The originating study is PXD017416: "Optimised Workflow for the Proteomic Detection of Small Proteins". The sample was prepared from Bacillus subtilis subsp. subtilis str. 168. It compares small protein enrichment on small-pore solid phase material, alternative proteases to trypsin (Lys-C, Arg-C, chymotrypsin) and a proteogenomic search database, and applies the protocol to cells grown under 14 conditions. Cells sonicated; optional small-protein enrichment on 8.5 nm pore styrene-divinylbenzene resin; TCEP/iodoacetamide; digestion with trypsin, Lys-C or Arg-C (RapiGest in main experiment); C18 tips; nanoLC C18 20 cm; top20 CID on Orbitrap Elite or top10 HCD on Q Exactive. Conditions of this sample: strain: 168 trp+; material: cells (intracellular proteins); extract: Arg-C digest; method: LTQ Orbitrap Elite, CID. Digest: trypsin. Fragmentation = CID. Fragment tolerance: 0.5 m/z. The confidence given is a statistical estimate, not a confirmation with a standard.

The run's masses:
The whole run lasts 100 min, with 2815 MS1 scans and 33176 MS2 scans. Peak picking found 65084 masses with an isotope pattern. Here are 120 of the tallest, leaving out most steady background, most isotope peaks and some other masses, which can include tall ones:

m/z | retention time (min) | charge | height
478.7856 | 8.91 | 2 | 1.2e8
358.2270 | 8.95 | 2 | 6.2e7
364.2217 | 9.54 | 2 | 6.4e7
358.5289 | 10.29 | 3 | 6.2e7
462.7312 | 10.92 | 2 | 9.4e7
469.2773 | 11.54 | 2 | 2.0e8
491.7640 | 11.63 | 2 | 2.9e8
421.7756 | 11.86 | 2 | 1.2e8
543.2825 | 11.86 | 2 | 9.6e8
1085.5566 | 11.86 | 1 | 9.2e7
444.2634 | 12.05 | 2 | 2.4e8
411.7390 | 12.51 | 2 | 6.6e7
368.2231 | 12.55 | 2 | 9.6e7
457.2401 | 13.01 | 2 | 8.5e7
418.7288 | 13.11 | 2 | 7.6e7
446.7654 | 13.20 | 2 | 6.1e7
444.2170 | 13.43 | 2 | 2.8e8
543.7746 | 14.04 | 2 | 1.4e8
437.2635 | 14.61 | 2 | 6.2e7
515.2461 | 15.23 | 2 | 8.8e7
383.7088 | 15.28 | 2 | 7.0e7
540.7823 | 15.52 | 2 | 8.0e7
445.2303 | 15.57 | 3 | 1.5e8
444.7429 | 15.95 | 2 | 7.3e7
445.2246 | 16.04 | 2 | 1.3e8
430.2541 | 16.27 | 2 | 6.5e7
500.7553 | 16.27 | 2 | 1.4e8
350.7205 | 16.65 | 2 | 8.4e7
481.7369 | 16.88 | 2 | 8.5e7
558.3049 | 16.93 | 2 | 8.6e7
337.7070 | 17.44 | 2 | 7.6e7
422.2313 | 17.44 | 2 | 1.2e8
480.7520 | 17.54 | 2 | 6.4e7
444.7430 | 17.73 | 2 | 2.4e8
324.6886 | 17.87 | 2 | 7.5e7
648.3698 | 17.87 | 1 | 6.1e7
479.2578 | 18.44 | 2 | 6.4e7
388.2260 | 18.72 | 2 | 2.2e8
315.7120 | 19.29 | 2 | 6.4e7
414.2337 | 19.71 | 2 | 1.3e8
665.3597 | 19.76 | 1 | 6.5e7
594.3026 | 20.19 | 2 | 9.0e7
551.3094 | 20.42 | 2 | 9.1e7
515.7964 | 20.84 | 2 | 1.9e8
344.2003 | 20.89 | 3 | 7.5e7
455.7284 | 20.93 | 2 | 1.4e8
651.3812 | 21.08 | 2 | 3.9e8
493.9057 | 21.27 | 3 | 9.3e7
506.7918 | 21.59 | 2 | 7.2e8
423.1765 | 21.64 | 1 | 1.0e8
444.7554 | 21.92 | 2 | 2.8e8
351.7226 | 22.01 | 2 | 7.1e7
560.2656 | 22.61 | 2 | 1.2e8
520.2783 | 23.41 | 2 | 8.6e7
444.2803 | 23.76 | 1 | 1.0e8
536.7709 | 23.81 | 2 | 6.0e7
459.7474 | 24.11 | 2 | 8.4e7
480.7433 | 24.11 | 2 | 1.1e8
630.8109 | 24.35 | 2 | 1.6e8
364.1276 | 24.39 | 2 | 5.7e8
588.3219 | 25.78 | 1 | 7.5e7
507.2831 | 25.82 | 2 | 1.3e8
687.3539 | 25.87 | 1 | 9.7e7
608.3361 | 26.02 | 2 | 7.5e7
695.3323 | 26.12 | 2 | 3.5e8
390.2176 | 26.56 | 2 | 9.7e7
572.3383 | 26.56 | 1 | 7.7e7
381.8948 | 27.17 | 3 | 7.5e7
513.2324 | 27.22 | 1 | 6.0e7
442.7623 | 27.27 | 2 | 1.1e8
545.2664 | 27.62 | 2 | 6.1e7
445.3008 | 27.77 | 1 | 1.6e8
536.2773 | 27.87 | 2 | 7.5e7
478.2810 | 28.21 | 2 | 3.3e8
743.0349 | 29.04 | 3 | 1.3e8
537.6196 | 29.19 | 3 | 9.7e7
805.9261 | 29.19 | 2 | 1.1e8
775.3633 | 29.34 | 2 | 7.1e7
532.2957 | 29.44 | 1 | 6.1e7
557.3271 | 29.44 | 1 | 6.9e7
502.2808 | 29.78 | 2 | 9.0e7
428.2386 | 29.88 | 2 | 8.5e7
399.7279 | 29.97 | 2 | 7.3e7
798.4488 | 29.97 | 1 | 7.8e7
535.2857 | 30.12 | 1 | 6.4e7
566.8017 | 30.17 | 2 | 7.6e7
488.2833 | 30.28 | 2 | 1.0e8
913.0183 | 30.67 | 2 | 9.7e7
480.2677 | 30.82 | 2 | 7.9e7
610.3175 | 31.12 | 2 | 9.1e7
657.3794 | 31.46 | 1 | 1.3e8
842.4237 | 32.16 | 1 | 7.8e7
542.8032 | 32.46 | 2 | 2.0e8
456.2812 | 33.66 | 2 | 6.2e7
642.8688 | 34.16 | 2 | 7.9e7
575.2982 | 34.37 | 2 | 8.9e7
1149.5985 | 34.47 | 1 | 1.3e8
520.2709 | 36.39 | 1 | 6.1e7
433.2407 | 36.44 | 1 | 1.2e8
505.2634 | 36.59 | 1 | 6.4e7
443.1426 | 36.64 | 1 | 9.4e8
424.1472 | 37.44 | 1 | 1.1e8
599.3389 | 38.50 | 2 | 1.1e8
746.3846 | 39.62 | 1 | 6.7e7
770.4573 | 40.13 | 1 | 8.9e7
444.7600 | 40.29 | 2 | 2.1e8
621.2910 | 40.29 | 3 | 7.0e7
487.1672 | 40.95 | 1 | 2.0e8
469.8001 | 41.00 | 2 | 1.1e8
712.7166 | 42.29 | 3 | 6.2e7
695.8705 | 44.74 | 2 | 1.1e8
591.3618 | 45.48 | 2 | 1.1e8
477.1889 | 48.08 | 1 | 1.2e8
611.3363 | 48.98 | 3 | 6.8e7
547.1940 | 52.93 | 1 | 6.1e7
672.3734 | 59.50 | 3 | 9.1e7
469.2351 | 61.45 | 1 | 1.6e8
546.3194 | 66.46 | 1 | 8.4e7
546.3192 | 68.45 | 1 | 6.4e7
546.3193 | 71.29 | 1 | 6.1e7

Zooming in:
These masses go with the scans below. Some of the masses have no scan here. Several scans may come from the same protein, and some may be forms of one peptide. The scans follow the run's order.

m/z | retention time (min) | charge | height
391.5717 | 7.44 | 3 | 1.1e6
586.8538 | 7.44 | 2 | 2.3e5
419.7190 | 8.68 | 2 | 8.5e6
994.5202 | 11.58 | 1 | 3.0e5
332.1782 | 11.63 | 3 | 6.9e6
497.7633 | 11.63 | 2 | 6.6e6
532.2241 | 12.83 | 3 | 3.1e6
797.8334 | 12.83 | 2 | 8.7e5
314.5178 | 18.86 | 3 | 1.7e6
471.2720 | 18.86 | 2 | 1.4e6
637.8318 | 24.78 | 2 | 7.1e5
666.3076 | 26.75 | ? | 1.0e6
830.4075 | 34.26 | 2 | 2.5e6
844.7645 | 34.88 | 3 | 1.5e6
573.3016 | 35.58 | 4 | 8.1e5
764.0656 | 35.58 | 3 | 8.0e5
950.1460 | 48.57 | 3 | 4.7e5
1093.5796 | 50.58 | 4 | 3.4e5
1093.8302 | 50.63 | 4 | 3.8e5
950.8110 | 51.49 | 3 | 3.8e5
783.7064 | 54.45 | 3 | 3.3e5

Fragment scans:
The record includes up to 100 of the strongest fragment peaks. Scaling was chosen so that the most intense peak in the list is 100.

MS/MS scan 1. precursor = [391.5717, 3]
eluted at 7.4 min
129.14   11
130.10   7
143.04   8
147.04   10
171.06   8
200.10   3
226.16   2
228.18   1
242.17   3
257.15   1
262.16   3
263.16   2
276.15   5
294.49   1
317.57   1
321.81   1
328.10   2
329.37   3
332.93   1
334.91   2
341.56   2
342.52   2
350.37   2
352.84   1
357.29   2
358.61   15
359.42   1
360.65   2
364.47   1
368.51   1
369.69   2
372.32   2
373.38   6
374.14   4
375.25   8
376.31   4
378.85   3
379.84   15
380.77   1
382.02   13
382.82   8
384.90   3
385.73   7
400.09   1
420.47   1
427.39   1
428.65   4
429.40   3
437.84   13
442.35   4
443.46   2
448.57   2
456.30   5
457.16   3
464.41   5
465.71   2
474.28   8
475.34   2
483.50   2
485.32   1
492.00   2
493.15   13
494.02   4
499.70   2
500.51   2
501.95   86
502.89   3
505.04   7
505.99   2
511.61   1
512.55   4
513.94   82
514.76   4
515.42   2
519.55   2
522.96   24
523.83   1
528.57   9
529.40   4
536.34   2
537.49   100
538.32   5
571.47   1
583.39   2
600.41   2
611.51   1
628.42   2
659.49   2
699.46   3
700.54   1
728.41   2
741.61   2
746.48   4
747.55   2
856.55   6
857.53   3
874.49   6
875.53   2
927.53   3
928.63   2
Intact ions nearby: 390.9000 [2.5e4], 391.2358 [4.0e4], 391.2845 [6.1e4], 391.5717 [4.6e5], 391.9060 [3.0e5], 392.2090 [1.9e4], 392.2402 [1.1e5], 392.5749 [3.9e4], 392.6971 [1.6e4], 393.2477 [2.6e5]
Plausible peptides:
#1 VAKKSGQVLDK [99%]
Source protein: Large ribosomal subunit protein uL24 (rplX, P0CI78)
Marked peaks: y1 147.04; y2 262.16; y3 375.25; y4 474.28; y7 746.48; y8 874.49; y8^2 437.84; y9^2 501.95; y10^2 537.49; y10^3 358.61; b2 171.06; b7 699.46; b10^2 513.94; y1-H2O 129.14; y7-H2O 728.41; y10-H2O^2 528.57; a2 143.04; y4 isotope 475.34; b7 isotope 700.54; y7 isotope 747.55; y8 isotope 875.53

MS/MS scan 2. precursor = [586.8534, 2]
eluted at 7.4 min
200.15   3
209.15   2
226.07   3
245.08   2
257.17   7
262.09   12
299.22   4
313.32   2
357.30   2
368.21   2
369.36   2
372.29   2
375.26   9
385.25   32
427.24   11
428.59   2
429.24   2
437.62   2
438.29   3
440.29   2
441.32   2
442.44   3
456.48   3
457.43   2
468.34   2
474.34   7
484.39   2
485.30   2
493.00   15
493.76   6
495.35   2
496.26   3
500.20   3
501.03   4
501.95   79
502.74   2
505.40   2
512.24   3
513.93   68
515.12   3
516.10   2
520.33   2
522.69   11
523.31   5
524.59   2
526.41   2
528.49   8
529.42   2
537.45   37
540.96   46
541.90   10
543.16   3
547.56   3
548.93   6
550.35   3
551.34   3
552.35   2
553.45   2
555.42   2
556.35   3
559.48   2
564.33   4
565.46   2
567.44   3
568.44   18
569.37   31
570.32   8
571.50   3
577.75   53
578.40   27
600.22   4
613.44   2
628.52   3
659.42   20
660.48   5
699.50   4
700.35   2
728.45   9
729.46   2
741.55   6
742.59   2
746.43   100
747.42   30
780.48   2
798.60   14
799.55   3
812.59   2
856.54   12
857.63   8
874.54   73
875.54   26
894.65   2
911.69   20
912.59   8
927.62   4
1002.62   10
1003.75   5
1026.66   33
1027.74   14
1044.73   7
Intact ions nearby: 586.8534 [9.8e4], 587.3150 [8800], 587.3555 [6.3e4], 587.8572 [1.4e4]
Same neutral mass as scan 1, in a different charge state and at about the same time. Shared peaks include that scan's b10^2, y2, y3, y4, y7, y8, y9^2 and y10^2.
Plausible peptides:
#1 VAKKSGQVLDK [99%]
Source protein: Large ribosomal subunit protein uL24 (rplX, P0CI78)
Marked peaks: y2 262.09; y3 375.26; y4 474.34; y6 659.42; y7 746.43; y8 874.54; y9 1002.62; y9^2 501.95; y10^2 537.45; b3 299.22; b4 427.24; b7 699.50; b8 798.60; b9 911.69; b10 1026.66; b10^2 513.93; y3-H2O 357.30; y7-H2O 728.45; y8-H2O 856.54; y9-H2O^2 493.00; y10-H2O^2 528.49; b5-H2O 496.26; parent-H2O^2 577.75; y6 isotope 660.48; b7 isotope 700.35; y7 isotope 747.42; b8 isotope 799.55; y8 isotope 875.54; b9 isotope 912.59; y9 isotope 1003.75; b10 isotope 1027.74

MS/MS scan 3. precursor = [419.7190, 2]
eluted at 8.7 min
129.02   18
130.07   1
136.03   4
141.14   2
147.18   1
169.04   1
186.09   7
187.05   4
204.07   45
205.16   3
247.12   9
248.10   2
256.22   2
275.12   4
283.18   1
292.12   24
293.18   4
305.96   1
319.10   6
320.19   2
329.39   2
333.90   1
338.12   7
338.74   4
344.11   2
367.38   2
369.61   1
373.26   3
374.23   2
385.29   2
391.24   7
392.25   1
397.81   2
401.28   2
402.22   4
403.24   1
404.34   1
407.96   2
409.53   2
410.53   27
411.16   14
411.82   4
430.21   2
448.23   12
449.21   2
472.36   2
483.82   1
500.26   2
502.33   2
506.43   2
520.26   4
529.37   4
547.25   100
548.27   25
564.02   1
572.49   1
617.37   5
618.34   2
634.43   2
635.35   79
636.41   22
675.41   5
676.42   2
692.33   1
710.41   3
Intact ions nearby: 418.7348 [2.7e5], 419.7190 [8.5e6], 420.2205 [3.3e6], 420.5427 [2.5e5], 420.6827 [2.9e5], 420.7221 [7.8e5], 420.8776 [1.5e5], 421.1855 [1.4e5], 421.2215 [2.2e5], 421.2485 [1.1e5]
Plausible peptides:
#1 YKVEDGK [99%]
Source protein: Large ribosomal subunit protein uL24 (rplX, P0CI78)
Marked peaks: y2 204.07; y3 319.10; y4 448.23; y5 547.25; b2 292.12; b3 391.24; b4 520.26; b5 635.35; y1-H2O 129.02; y2-H2O 186.09; y4-H2O 430.21; b2-NH3 275.12; b3-H2O 373.26; b5-H2O 617.37; parent-H2O^2 410.53; b3 isotope 392.25; y4 isotope 449.21; y5 isotope 548.27; b5 isotope 636.41

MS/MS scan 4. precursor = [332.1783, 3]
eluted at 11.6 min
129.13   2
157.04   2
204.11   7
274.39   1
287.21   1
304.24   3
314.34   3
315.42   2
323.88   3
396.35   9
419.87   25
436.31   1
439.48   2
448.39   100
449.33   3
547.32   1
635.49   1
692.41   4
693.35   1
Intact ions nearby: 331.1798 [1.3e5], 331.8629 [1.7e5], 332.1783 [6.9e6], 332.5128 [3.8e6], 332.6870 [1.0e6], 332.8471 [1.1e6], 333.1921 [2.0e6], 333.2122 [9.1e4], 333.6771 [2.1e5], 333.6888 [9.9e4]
Plausible peptides:
#1 VGYKVEDGK [98%]
Source protein: Large ribosomal subunit protein uL24 (rplX, P0CI78)
Marked peaks: y2 204.11; y7^2 419.87; b2 157.04; b7^2 396.35

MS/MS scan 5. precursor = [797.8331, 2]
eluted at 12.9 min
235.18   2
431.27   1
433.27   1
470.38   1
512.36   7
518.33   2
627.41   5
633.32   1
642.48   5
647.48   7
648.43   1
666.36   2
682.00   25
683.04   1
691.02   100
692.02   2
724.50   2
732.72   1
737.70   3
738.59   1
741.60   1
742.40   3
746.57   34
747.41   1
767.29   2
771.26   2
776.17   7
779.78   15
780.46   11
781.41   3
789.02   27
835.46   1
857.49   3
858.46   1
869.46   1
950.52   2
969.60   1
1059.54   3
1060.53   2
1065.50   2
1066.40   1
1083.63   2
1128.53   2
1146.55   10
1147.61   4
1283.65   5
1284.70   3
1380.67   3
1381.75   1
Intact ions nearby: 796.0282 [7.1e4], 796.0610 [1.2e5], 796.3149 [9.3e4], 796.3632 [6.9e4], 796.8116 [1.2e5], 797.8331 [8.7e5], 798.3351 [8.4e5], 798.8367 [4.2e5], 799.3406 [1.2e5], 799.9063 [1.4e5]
Plausible peptides:
#1 LTPHSSDDDDSSYR [99%]
Source protein: 2-oxoisovalerate dehydrogenase subunit alpha (bfmBAA, P37940)
Marked peaks: y4 512.36; y5 627.41; y6 742.40; y7 857.49; y9 1059.54; y10 1146.55; y11 1283.65; y11^2 642.48; y12 1380.67; y12^2 691.02; y12-H2O^2 682.00; b8-H2O 835.46; b9-H2O 950.52; b10-H2O 1065.50; parent-H2O^2 789.02; y7 isotope 858.46; y9 isotope 1060.53; b10-H2O isotope 1066.40; y10 isotope 1147.61; y11 isotope 1284.70; y12 isotope 1381.75

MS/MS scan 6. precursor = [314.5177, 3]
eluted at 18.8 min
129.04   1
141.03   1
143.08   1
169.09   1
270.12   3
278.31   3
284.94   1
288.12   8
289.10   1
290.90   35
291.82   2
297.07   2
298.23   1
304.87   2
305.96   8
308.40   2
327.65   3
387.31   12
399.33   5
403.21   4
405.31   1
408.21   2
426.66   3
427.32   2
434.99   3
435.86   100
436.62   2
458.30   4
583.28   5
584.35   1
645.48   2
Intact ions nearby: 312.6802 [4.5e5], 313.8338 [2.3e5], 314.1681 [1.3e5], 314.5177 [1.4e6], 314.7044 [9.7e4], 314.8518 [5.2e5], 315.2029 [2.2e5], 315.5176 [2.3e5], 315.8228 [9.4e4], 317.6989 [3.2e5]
Plausible peptides:
#1 APKLEDLR [99%]
Source protein: Sulfite reductase [NADPH] flavoprotein alpha-component (cysJ, O32214)
Marked peaks: y2 288.12; y3 403.21; y5 645.48; y6^2 387.31; y7^2 435.86; y7^3 290.90; b6^2 327.65

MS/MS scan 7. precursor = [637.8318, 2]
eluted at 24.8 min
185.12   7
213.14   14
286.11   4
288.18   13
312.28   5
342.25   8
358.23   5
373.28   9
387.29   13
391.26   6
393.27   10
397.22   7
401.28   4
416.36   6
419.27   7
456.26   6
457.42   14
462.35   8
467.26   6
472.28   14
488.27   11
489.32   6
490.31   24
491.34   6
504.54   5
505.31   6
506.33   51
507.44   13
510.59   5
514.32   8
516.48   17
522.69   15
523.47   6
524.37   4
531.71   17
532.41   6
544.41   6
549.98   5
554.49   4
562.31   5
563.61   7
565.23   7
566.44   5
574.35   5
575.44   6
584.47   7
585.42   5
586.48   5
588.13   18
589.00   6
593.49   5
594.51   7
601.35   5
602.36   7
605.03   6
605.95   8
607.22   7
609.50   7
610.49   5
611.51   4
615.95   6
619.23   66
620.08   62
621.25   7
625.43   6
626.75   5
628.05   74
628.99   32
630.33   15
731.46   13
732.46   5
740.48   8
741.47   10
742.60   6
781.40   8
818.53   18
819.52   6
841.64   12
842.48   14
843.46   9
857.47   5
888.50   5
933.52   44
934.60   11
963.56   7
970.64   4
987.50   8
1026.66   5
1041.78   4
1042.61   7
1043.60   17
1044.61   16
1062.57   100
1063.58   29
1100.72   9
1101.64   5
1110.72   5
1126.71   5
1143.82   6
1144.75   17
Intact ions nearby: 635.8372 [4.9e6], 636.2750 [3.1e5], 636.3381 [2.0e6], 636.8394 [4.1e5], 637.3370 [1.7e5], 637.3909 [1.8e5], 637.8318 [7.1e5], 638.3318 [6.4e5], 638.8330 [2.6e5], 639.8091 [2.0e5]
Plausible peptides:
#1 VIEDSTNEVIR [99%]
Source protein: Uncharacterized protein YvyC (yvyC, P39737)
Marked peaks: y2 288.18; y3 387.29; y4 516.48; y5 630.33; y6 731.46; y7 818.53; y8 933.52; y9 1062.57; b2 213.14; b3 342.25; b4 457.42; b5 544.41; b8 888.50; b9 987.50; b10 1100.72; b7-H2O 741.47; a2 185.12; y6 isotope 732.46; y7 isotope 819.52; y8 isotope 934.60; y9 isotope 1063.58; b10 isotope 1101.64

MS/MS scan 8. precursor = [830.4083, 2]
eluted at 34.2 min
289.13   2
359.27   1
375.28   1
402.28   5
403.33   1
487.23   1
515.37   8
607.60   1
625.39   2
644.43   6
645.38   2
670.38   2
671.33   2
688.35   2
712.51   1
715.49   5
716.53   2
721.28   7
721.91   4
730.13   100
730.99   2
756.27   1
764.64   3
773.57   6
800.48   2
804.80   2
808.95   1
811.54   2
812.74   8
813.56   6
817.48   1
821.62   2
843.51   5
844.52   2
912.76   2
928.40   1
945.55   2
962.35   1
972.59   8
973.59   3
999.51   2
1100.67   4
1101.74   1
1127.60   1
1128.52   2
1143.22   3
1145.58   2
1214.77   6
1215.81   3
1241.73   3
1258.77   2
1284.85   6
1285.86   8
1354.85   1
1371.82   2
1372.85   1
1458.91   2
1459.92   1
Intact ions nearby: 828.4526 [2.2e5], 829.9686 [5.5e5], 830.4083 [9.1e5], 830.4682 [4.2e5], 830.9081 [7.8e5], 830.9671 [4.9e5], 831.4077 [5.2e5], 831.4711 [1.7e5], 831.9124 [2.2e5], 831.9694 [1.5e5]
Plausible peptides:
#1 NSPFNQEQAELLNR [99%]
Source protein: Sulfite reductase [NADPH] flavoprotein alpha-component (cysJ, O32214)
Marked peaks: y2 289.13; y3 402.28; y4 515.37; y5 644.43; y6 715.49; y7 843.51; y8 972.59; y9 1100.67; y10 1214.77; y12^2 730.13; y13^2 773.57; b6 688.35; b11-NH3 1241.73; parent-H2O^2 821.62; y3 isotope 403.33; y5 isotope 645.38; y6 isotope 716.53; y7 isotope 844.52; y8 isotope 973.59; y9 isotope 1101.74; y10 isotope 1215.81

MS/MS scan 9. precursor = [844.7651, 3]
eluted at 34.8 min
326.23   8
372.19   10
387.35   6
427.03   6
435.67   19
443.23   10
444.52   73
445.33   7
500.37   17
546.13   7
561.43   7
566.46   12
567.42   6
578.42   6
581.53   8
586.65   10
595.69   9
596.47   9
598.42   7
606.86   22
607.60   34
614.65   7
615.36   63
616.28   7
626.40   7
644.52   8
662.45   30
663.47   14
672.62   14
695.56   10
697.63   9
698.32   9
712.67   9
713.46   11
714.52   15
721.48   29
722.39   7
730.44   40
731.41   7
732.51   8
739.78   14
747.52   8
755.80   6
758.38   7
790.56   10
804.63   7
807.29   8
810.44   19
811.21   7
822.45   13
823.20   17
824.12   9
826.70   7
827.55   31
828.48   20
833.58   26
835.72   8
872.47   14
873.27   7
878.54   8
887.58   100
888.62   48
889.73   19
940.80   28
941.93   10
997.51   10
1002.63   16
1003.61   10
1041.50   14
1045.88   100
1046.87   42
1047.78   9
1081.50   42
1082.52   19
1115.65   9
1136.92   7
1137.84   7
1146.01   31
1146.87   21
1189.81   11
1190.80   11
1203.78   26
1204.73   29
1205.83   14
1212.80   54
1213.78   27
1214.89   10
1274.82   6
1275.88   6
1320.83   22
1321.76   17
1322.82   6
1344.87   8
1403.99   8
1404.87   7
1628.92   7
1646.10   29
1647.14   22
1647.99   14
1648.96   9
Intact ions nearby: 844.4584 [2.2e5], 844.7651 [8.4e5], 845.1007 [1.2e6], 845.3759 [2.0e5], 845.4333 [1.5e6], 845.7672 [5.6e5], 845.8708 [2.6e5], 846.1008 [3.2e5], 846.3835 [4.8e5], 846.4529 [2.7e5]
Plausible peptides:
#1 NQEAPIHVSNVMPLDPKTGEVTR [99%]
Source protein: Large ribosomal subunit protein uL24 (rplX, P0CI78)
Marked peaks: y5 561.43; y6 662.45; y7 790.56; y8 887.58; y8^2 444.52; y9 1002.63; y10 1115.65; y11 1212.80; y11^2 606.86; y12^2 672.62; y15^2 822.45; y17^2 940.80; y18^2 997.51; y19^2 1045.88; y19^3 697.63; y20^2 1081.50; y21^2 1146.01; b3 372.19; b4 443.23; b10^2 546.13; b11 1189.81; b11^2 595.69; b12 1320.83; b11-H2O^2 586.65; b15-NH3 1628.92; y6 isotope 663.47; y8 isotope 888.62; y9 isotope 1003.61; b11 isotope 1190.80; y11 isotope 1213.78; b12 isotope 1321.76

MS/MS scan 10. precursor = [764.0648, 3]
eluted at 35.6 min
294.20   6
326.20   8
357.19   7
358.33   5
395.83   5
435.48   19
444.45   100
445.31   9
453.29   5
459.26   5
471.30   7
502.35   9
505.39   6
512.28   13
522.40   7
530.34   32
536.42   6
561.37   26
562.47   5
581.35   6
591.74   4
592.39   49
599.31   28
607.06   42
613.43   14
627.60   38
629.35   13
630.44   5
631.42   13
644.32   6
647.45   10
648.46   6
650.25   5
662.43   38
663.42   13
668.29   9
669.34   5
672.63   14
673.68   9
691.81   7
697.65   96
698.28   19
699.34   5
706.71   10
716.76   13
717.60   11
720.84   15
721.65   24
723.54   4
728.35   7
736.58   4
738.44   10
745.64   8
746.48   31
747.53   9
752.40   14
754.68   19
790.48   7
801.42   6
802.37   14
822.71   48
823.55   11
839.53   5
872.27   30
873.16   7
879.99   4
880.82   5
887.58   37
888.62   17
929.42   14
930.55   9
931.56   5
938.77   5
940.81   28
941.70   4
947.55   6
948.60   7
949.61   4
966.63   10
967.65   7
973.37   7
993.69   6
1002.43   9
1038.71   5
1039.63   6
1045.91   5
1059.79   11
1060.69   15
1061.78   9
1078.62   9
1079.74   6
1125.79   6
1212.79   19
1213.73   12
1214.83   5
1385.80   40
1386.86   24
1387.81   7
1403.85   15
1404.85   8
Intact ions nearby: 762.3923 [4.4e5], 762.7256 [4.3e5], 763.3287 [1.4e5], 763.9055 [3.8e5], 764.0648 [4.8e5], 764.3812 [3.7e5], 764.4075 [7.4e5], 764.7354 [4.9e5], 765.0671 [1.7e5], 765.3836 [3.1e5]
Relative to scan 9, the neutral mass is about 242.10 Da lighter. Shared peaks include that scan's y7, y8, y8^2, y11, y11^2, y15^2, y17^2 and y19^3. Shifted by that mass: scan 9's b11 to 947.55 (b9 here), b12 to 1078.62 (b10 here).
Plausible peptides:
#1 EAPIHVSNVMPLDPKTGEVTR [99%]
Source protein: Large ribosomal subunit protein uL24 (rplX, P0CI78)
Marked peaks: y5 561.37; y6 662.43; y7 790.48; y7^2 395.83; y8 887.58; y8^2 444.45; y11 1212.79; y11^2 607.06; y15^2 822.71; y16^2 872.27; y17^2 940.81; y17^3 627.60; y19^3 697.65; b6 647.45; b9 947.55; b10 1078.62; b13 1403.85; b5-H2O 530.34; b6-H2O 629.35; b13-H2O 1385.80; y12^2 or b19^3 672.63; y5 isotope 562.47; b6-H2O isotope 630.44; y6 isotope 663.42; y8 isotope 888.62; b10 isotope 1079.74; y11 isotope 1213.73; b13-H2O isotope 1386.86; b13 isotope 1404.85

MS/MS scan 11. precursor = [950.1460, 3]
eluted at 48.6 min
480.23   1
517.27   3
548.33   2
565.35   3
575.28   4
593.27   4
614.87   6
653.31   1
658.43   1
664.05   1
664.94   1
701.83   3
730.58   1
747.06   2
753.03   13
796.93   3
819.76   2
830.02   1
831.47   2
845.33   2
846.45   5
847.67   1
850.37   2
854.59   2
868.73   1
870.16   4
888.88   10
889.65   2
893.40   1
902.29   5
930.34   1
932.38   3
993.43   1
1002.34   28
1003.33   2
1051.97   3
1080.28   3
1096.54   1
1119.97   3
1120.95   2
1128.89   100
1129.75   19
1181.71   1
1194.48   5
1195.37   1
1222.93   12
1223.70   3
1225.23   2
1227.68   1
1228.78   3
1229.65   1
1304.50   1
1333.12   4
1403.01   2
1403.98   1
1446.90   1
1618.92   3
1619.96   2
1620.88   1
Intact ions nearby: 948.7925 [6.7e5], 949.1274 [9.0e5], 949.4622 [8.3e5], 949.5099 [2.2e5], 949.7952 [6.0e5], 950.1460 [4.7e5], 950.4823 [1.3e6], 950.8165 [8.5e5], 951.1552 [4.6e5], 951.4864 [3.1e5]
Plausible peptides:
#1 AIGYGMPGVTVNGNDPLEVYQAVKEAR [90%]
Source protein: 2-oxoisovalerate dehydrogenase subunit alpha (bfmBAA, P37940)
Marked peaks: y15^2 845.33; y16^2 902.29; y18^2 1002.34; y21^2 1128.89; y21^3 753.03; y22^2 1194.48; y23^2 1222.93; y25^2 1333.12; y25^3 888.88; b6 593.27; b9 846.45; b6-H2O 575.28; b24-H2O^2 1228.78; a6 565.35

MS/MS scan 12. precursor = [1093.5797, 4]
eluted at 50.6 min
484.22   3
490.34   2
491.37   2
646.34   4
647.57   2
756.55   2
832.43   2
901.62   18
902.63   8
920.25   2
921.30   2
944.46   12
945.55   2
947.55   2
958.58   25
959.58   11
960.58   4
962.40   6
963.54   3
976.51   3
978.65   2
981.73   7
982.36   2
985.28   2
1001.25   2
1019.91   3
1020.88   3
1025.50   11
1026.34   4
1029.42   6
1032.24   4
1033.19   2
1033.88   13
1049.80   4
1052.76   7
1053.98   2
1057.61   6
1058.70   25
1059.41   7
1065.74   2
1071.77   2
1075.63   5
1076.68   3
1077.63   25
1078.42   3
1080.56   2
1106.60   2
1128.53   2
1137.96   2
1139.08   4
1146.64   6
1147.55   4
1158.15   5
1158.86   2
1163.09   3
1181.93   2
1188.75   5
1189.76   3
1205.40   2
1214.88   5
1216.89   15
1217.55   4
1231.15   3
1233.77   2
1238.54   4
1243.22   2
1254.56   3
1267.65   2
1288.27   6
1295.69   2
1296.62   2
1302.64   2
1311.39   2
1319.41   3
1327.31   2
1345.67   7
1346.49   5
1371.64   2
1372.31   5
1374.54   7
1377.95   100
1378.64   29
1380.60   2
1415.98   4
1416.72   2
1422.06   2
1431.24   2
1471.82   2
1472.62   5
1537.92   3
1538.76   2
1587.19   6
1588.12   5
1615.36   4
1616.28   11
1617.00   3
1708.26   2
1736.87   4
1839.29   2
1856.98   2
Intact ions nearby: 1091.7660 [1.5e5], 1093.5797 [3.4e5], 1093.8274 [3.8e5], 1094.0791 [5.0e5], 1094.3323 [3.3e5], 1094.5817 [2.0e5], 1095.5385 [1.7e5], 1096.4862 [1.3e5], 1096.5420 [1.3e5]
Plausible peptides:
#1 LQPGDTLPVYVQHNQNFKLPKDPETPIIMVGPGTGVAPFR [90%]
Source protein: Sulfite reductase [NADPH] flavoprotein alpha-component (cysJ, O32214)
Marked peaks: y4 490.34; y6 646.34; y9 901.62; y10 958.58; y11 1057.61; y12 1188.75; y9 isotope 902.63; y10 isotope 959.58; y12 isotope 1189.76

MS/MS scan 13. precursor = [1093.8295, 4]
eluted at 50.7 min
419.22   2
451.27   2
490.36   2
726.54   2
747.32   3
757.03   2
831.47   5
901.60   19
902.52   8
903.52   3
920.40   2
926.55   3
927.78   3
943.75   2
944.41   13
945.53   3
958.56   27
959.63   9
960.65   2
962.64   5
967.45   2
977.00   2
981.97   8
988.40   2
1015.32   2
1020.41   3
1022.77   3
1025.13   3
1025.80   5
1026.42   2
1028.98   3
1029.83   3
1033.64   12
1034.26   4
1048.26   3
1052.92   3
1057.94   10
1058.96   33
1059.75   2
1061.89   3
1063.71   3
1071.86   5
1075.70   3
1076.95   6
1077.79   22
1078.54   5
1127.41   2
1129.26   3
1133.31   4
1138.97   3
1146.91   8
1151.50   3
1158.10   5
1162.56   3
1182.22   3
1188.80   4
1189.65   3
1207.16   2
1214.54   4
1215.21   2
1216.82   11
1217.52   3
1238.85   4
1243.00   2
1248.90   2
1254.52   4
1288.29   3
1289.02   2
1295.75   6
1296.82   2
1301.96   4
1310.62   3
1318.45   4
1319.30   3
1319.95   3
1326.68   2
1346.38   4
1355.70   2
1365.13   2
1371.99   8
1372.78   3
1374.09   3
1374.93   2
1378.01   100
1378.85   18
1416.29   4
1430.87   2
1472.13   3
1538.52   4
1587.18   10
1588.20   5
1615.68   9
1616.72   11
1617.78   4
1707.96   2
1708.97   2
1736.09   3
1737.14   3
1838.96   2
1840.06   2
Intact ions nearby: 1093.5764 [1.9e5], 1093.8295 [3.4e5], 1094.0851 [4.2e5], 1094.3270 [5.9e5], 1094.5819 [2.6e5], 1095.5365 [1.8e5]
Plausible peptides:
#1 LQPGDTLPVYVQHNQNFKLPKDPETPIIMVGPGTGVAPFR via the M+1 peak [50%]
#2 LQ[Deamidated]PGDTLPVYVQHNQNFKLPKDPETPIIMVGPGTGVAPFR [20%]
Either deamidation, or the instrument picked a heavier isotope.
Source protein: Sulfite reductase [NADPH] flavoprotein alpha-component (cysJ, O32214), if the peptide is right
Marked peaks for the leading candidate: y3 419.22; y4 490.36; y9 901.60; y10 958.56; y12 1188.80; y18 1838.96; y22^2 1146.91; b31^2 1736.09; y29-H2O^3 or y11 1057.94; y9 isotope 902.52; y10 isotope 959.63; y12 isotope 1189.65; y18 isotope 1840.06

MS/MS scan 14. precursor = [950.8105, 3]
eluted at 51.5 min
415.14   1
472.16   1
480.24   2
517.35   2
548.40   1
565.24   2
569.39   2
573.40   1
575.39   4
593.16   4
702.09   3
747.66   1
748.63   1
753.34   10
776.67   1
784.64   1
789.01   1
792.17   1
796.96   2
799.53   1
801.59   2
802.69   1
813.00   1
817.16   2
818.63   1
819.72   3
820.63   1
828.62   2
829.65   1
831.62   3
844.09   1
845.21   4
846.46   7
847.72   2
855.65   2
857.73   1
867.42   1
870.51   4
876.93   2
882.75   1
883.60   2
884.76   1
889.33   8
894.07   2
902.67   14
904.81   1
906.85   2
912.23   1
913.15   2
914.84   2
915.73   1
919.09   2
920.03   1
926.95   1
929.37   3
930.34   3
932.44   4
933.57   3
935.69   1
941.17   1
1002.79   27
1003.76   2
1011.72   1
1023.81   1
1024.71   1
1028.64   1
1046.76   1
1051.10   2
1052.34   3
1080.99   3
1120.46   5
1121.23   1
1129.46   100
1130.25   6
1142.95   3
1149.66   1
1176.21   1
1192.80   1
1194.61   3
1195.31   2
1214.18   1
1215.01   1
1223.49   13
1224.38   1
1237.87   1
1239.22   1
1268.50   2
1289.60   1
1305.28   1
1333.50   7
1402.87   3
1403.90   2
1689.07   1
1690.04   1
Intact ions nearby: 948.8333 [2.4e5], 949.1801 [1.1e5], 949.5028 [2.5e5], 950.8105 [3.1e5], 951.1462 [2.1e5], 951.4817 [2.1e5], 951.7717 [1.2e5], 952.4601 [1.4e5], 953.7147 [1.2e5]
Plausible peptides:
#1 AIGYGMPGVTVN[Deamidated]GNDPLEVYQAVKEAR via the M+1 peak [30%]
#2 AIGYGMPGVTVN[Deamidated]GNDPLEVYQ[Deamidated]AVKEAR [25%]
#3 AIGYGMPGVTVN[Deamidated]GN[Deamidated]DPLEVYQAVKEAR [20%]
#4 AIGYGMPGVTVNGN[Deamidated]DPLEVYQAVKEAR via the M+1 peak [10%]
Source protein: 2-oxoisovalerate dehydrogenase subunit alpha (bfmBAA, P37940)
Marked peaks for the leading candidate: y12 1402.87; y15^2 845.21; y16^2 902.67; y18^2 1002.79; y19^2 1052.34; y21^2 1129.46; y21^3 753.34; y22^2 1194.61; y23^2 1223.49; y24^3 870.51; y25^2 1333.50; y25^3 889.33; b6 593.16; b9 846.46; b6-H2O 575.39; b10-H2O 929.37; a6 565.24; y12 isotope 1403.90

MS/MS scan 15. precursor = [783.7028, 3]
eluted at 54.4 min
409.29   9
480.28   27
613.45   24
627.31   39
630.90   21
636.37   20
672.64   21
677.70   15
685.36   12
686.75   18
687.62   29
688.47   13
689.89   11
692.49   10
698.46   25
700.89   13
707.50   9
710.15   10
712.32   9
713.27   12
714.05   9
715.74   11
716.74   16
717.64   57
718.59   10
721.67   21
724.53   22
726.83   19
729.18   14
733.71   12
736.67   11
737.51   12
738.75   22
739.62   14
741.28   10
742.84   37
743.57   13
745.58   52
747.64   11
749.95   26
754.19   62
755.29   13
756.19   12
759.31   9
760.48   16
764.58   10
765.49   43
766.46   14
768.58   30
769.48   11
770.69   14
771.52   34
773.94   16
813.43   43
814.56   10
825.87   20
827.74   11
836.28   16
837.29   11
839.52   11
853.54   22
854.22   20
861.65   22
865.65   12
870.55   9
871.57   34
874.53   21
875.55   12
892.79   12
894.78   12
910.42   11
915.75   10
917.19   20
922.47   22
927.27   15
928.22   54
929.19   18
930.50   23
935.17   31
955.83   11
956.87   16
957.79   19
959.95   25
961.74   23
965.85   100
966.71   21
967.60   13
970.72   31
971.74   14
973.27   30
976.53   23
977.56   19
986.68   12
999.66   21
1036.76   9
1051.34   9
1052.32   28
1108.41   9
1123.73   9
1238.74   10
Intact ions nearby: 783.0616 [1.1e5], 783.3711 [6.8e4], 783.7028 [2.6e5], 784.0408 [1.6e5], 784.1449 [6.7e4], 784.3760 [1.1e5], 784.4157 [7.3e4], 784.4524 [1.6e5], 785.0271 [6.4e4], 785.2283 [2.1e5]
Plausible peptides:
#1 YLDNHPVTGIDFYDAFAYAR via the M+1 peak [90%]
Source protein: Uncharacterized protein YfmG (yfmG, O34722)
Marked peaks: y3 409.29; y4 480.28; y5 627.31; y6 698.46; y7 813.43; y8 976.53; y15^2 853.54; y18^2 1036.76; b7 839.52; b11^2 613.45; b13^2 768.58; b14^2 825.87; b15^2 861.65; b16^2 935.17; b17^2 970.72; y7 isotope 814.56

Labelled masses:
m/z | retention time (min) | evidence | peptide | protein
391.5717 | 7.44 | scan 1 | VAKKSGQVLDK | rplX
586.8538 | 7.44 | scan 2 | VAKKSGQVLDK | rplX
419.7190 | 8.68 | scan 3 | YKVEDGK | rplX
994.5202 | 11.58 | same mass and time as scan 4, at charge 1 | VGYKVEDGK | rplX
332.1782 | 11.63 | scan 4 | VGYKVEDGK | rplX
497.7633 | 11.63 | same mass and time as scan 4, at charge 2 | VGYKVEDGK | rplX
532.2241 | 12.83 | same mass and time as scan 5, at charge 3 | LTPHSSDDDDSSYR | bfmBAA
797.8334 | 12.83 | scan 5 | LTPHSSDDDDSSYR | bfmBAA
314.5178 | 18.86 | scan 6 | APKLEDLR | cysJ
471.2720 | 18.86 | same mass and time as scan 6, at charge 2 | APKLEDLR | cysJ
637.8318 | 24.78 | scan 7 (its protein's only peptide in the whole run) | VIEDSTNEVIR | yvyC (rests on one peptide)
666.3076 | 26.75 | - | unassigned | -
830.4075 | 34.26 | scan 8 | NSPFNQEQAELLNR | cysJ
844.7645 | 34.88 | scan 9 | NQEAPIHVSNVMPLDPKTGEVTR | rplX
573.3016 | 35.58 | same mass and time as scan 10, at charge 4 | EAPIHVSNVMPLDPKTGEVTR | rplX
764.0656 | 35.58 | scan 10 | EAPIHVSNVMPLDPKTGEVTR | rplX
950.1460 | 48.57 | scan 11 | AIGYGMPGVTVNGNDPLEVYQAVKEAR | bfmBAA
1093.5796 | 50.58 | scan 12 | LQPGDTLPVYVQHNQNFKLPKDPETPIIMVGPGTGVAPFR | cysJ
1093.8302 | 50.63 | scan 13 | LQPGDTLPVYVQHNQNFKLPKDPETPIIMVGPGTGVAPFR via the M+1 peak (uncertain) | cysJ, if the peptide is right
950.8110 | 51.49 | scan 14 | AIGYGMPGVTVN[Deamidated]GNDPLEVYQAVKEAR via the M+1 peak (modification uncertain) | bfmBAA
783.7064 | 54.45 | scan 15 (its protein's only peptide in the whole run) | YLDNHPVTGIDFYDAFAYAR via the M+1 peak | yfmG (rests on one peptide)

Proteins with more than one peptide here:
- Scans 1, 2, 3, 4, 9 and 10: 5 peptides of Large ribosomal subunit protein uL24 (rplX, P0CI78). These scans cover residues 58-89 and 93-103 of its 103 residues.
- Scans 5, 11 and 14: 2 peptides of 2-oxoisovalerate dehydrogenase subunit alpha (bfmBAA, P37940). These scans cover residues 204-230 and 249-262 of its 330 residues.
- Scans 6, 8 and 12: 3 peptides of Sulfite reductase [NADPH] flavoprotein alpha-component (cysJ, O32214). These scans cover residues 7-20, 144-151 and 435-474 of its 605 residues. Scan 13 may belong here too.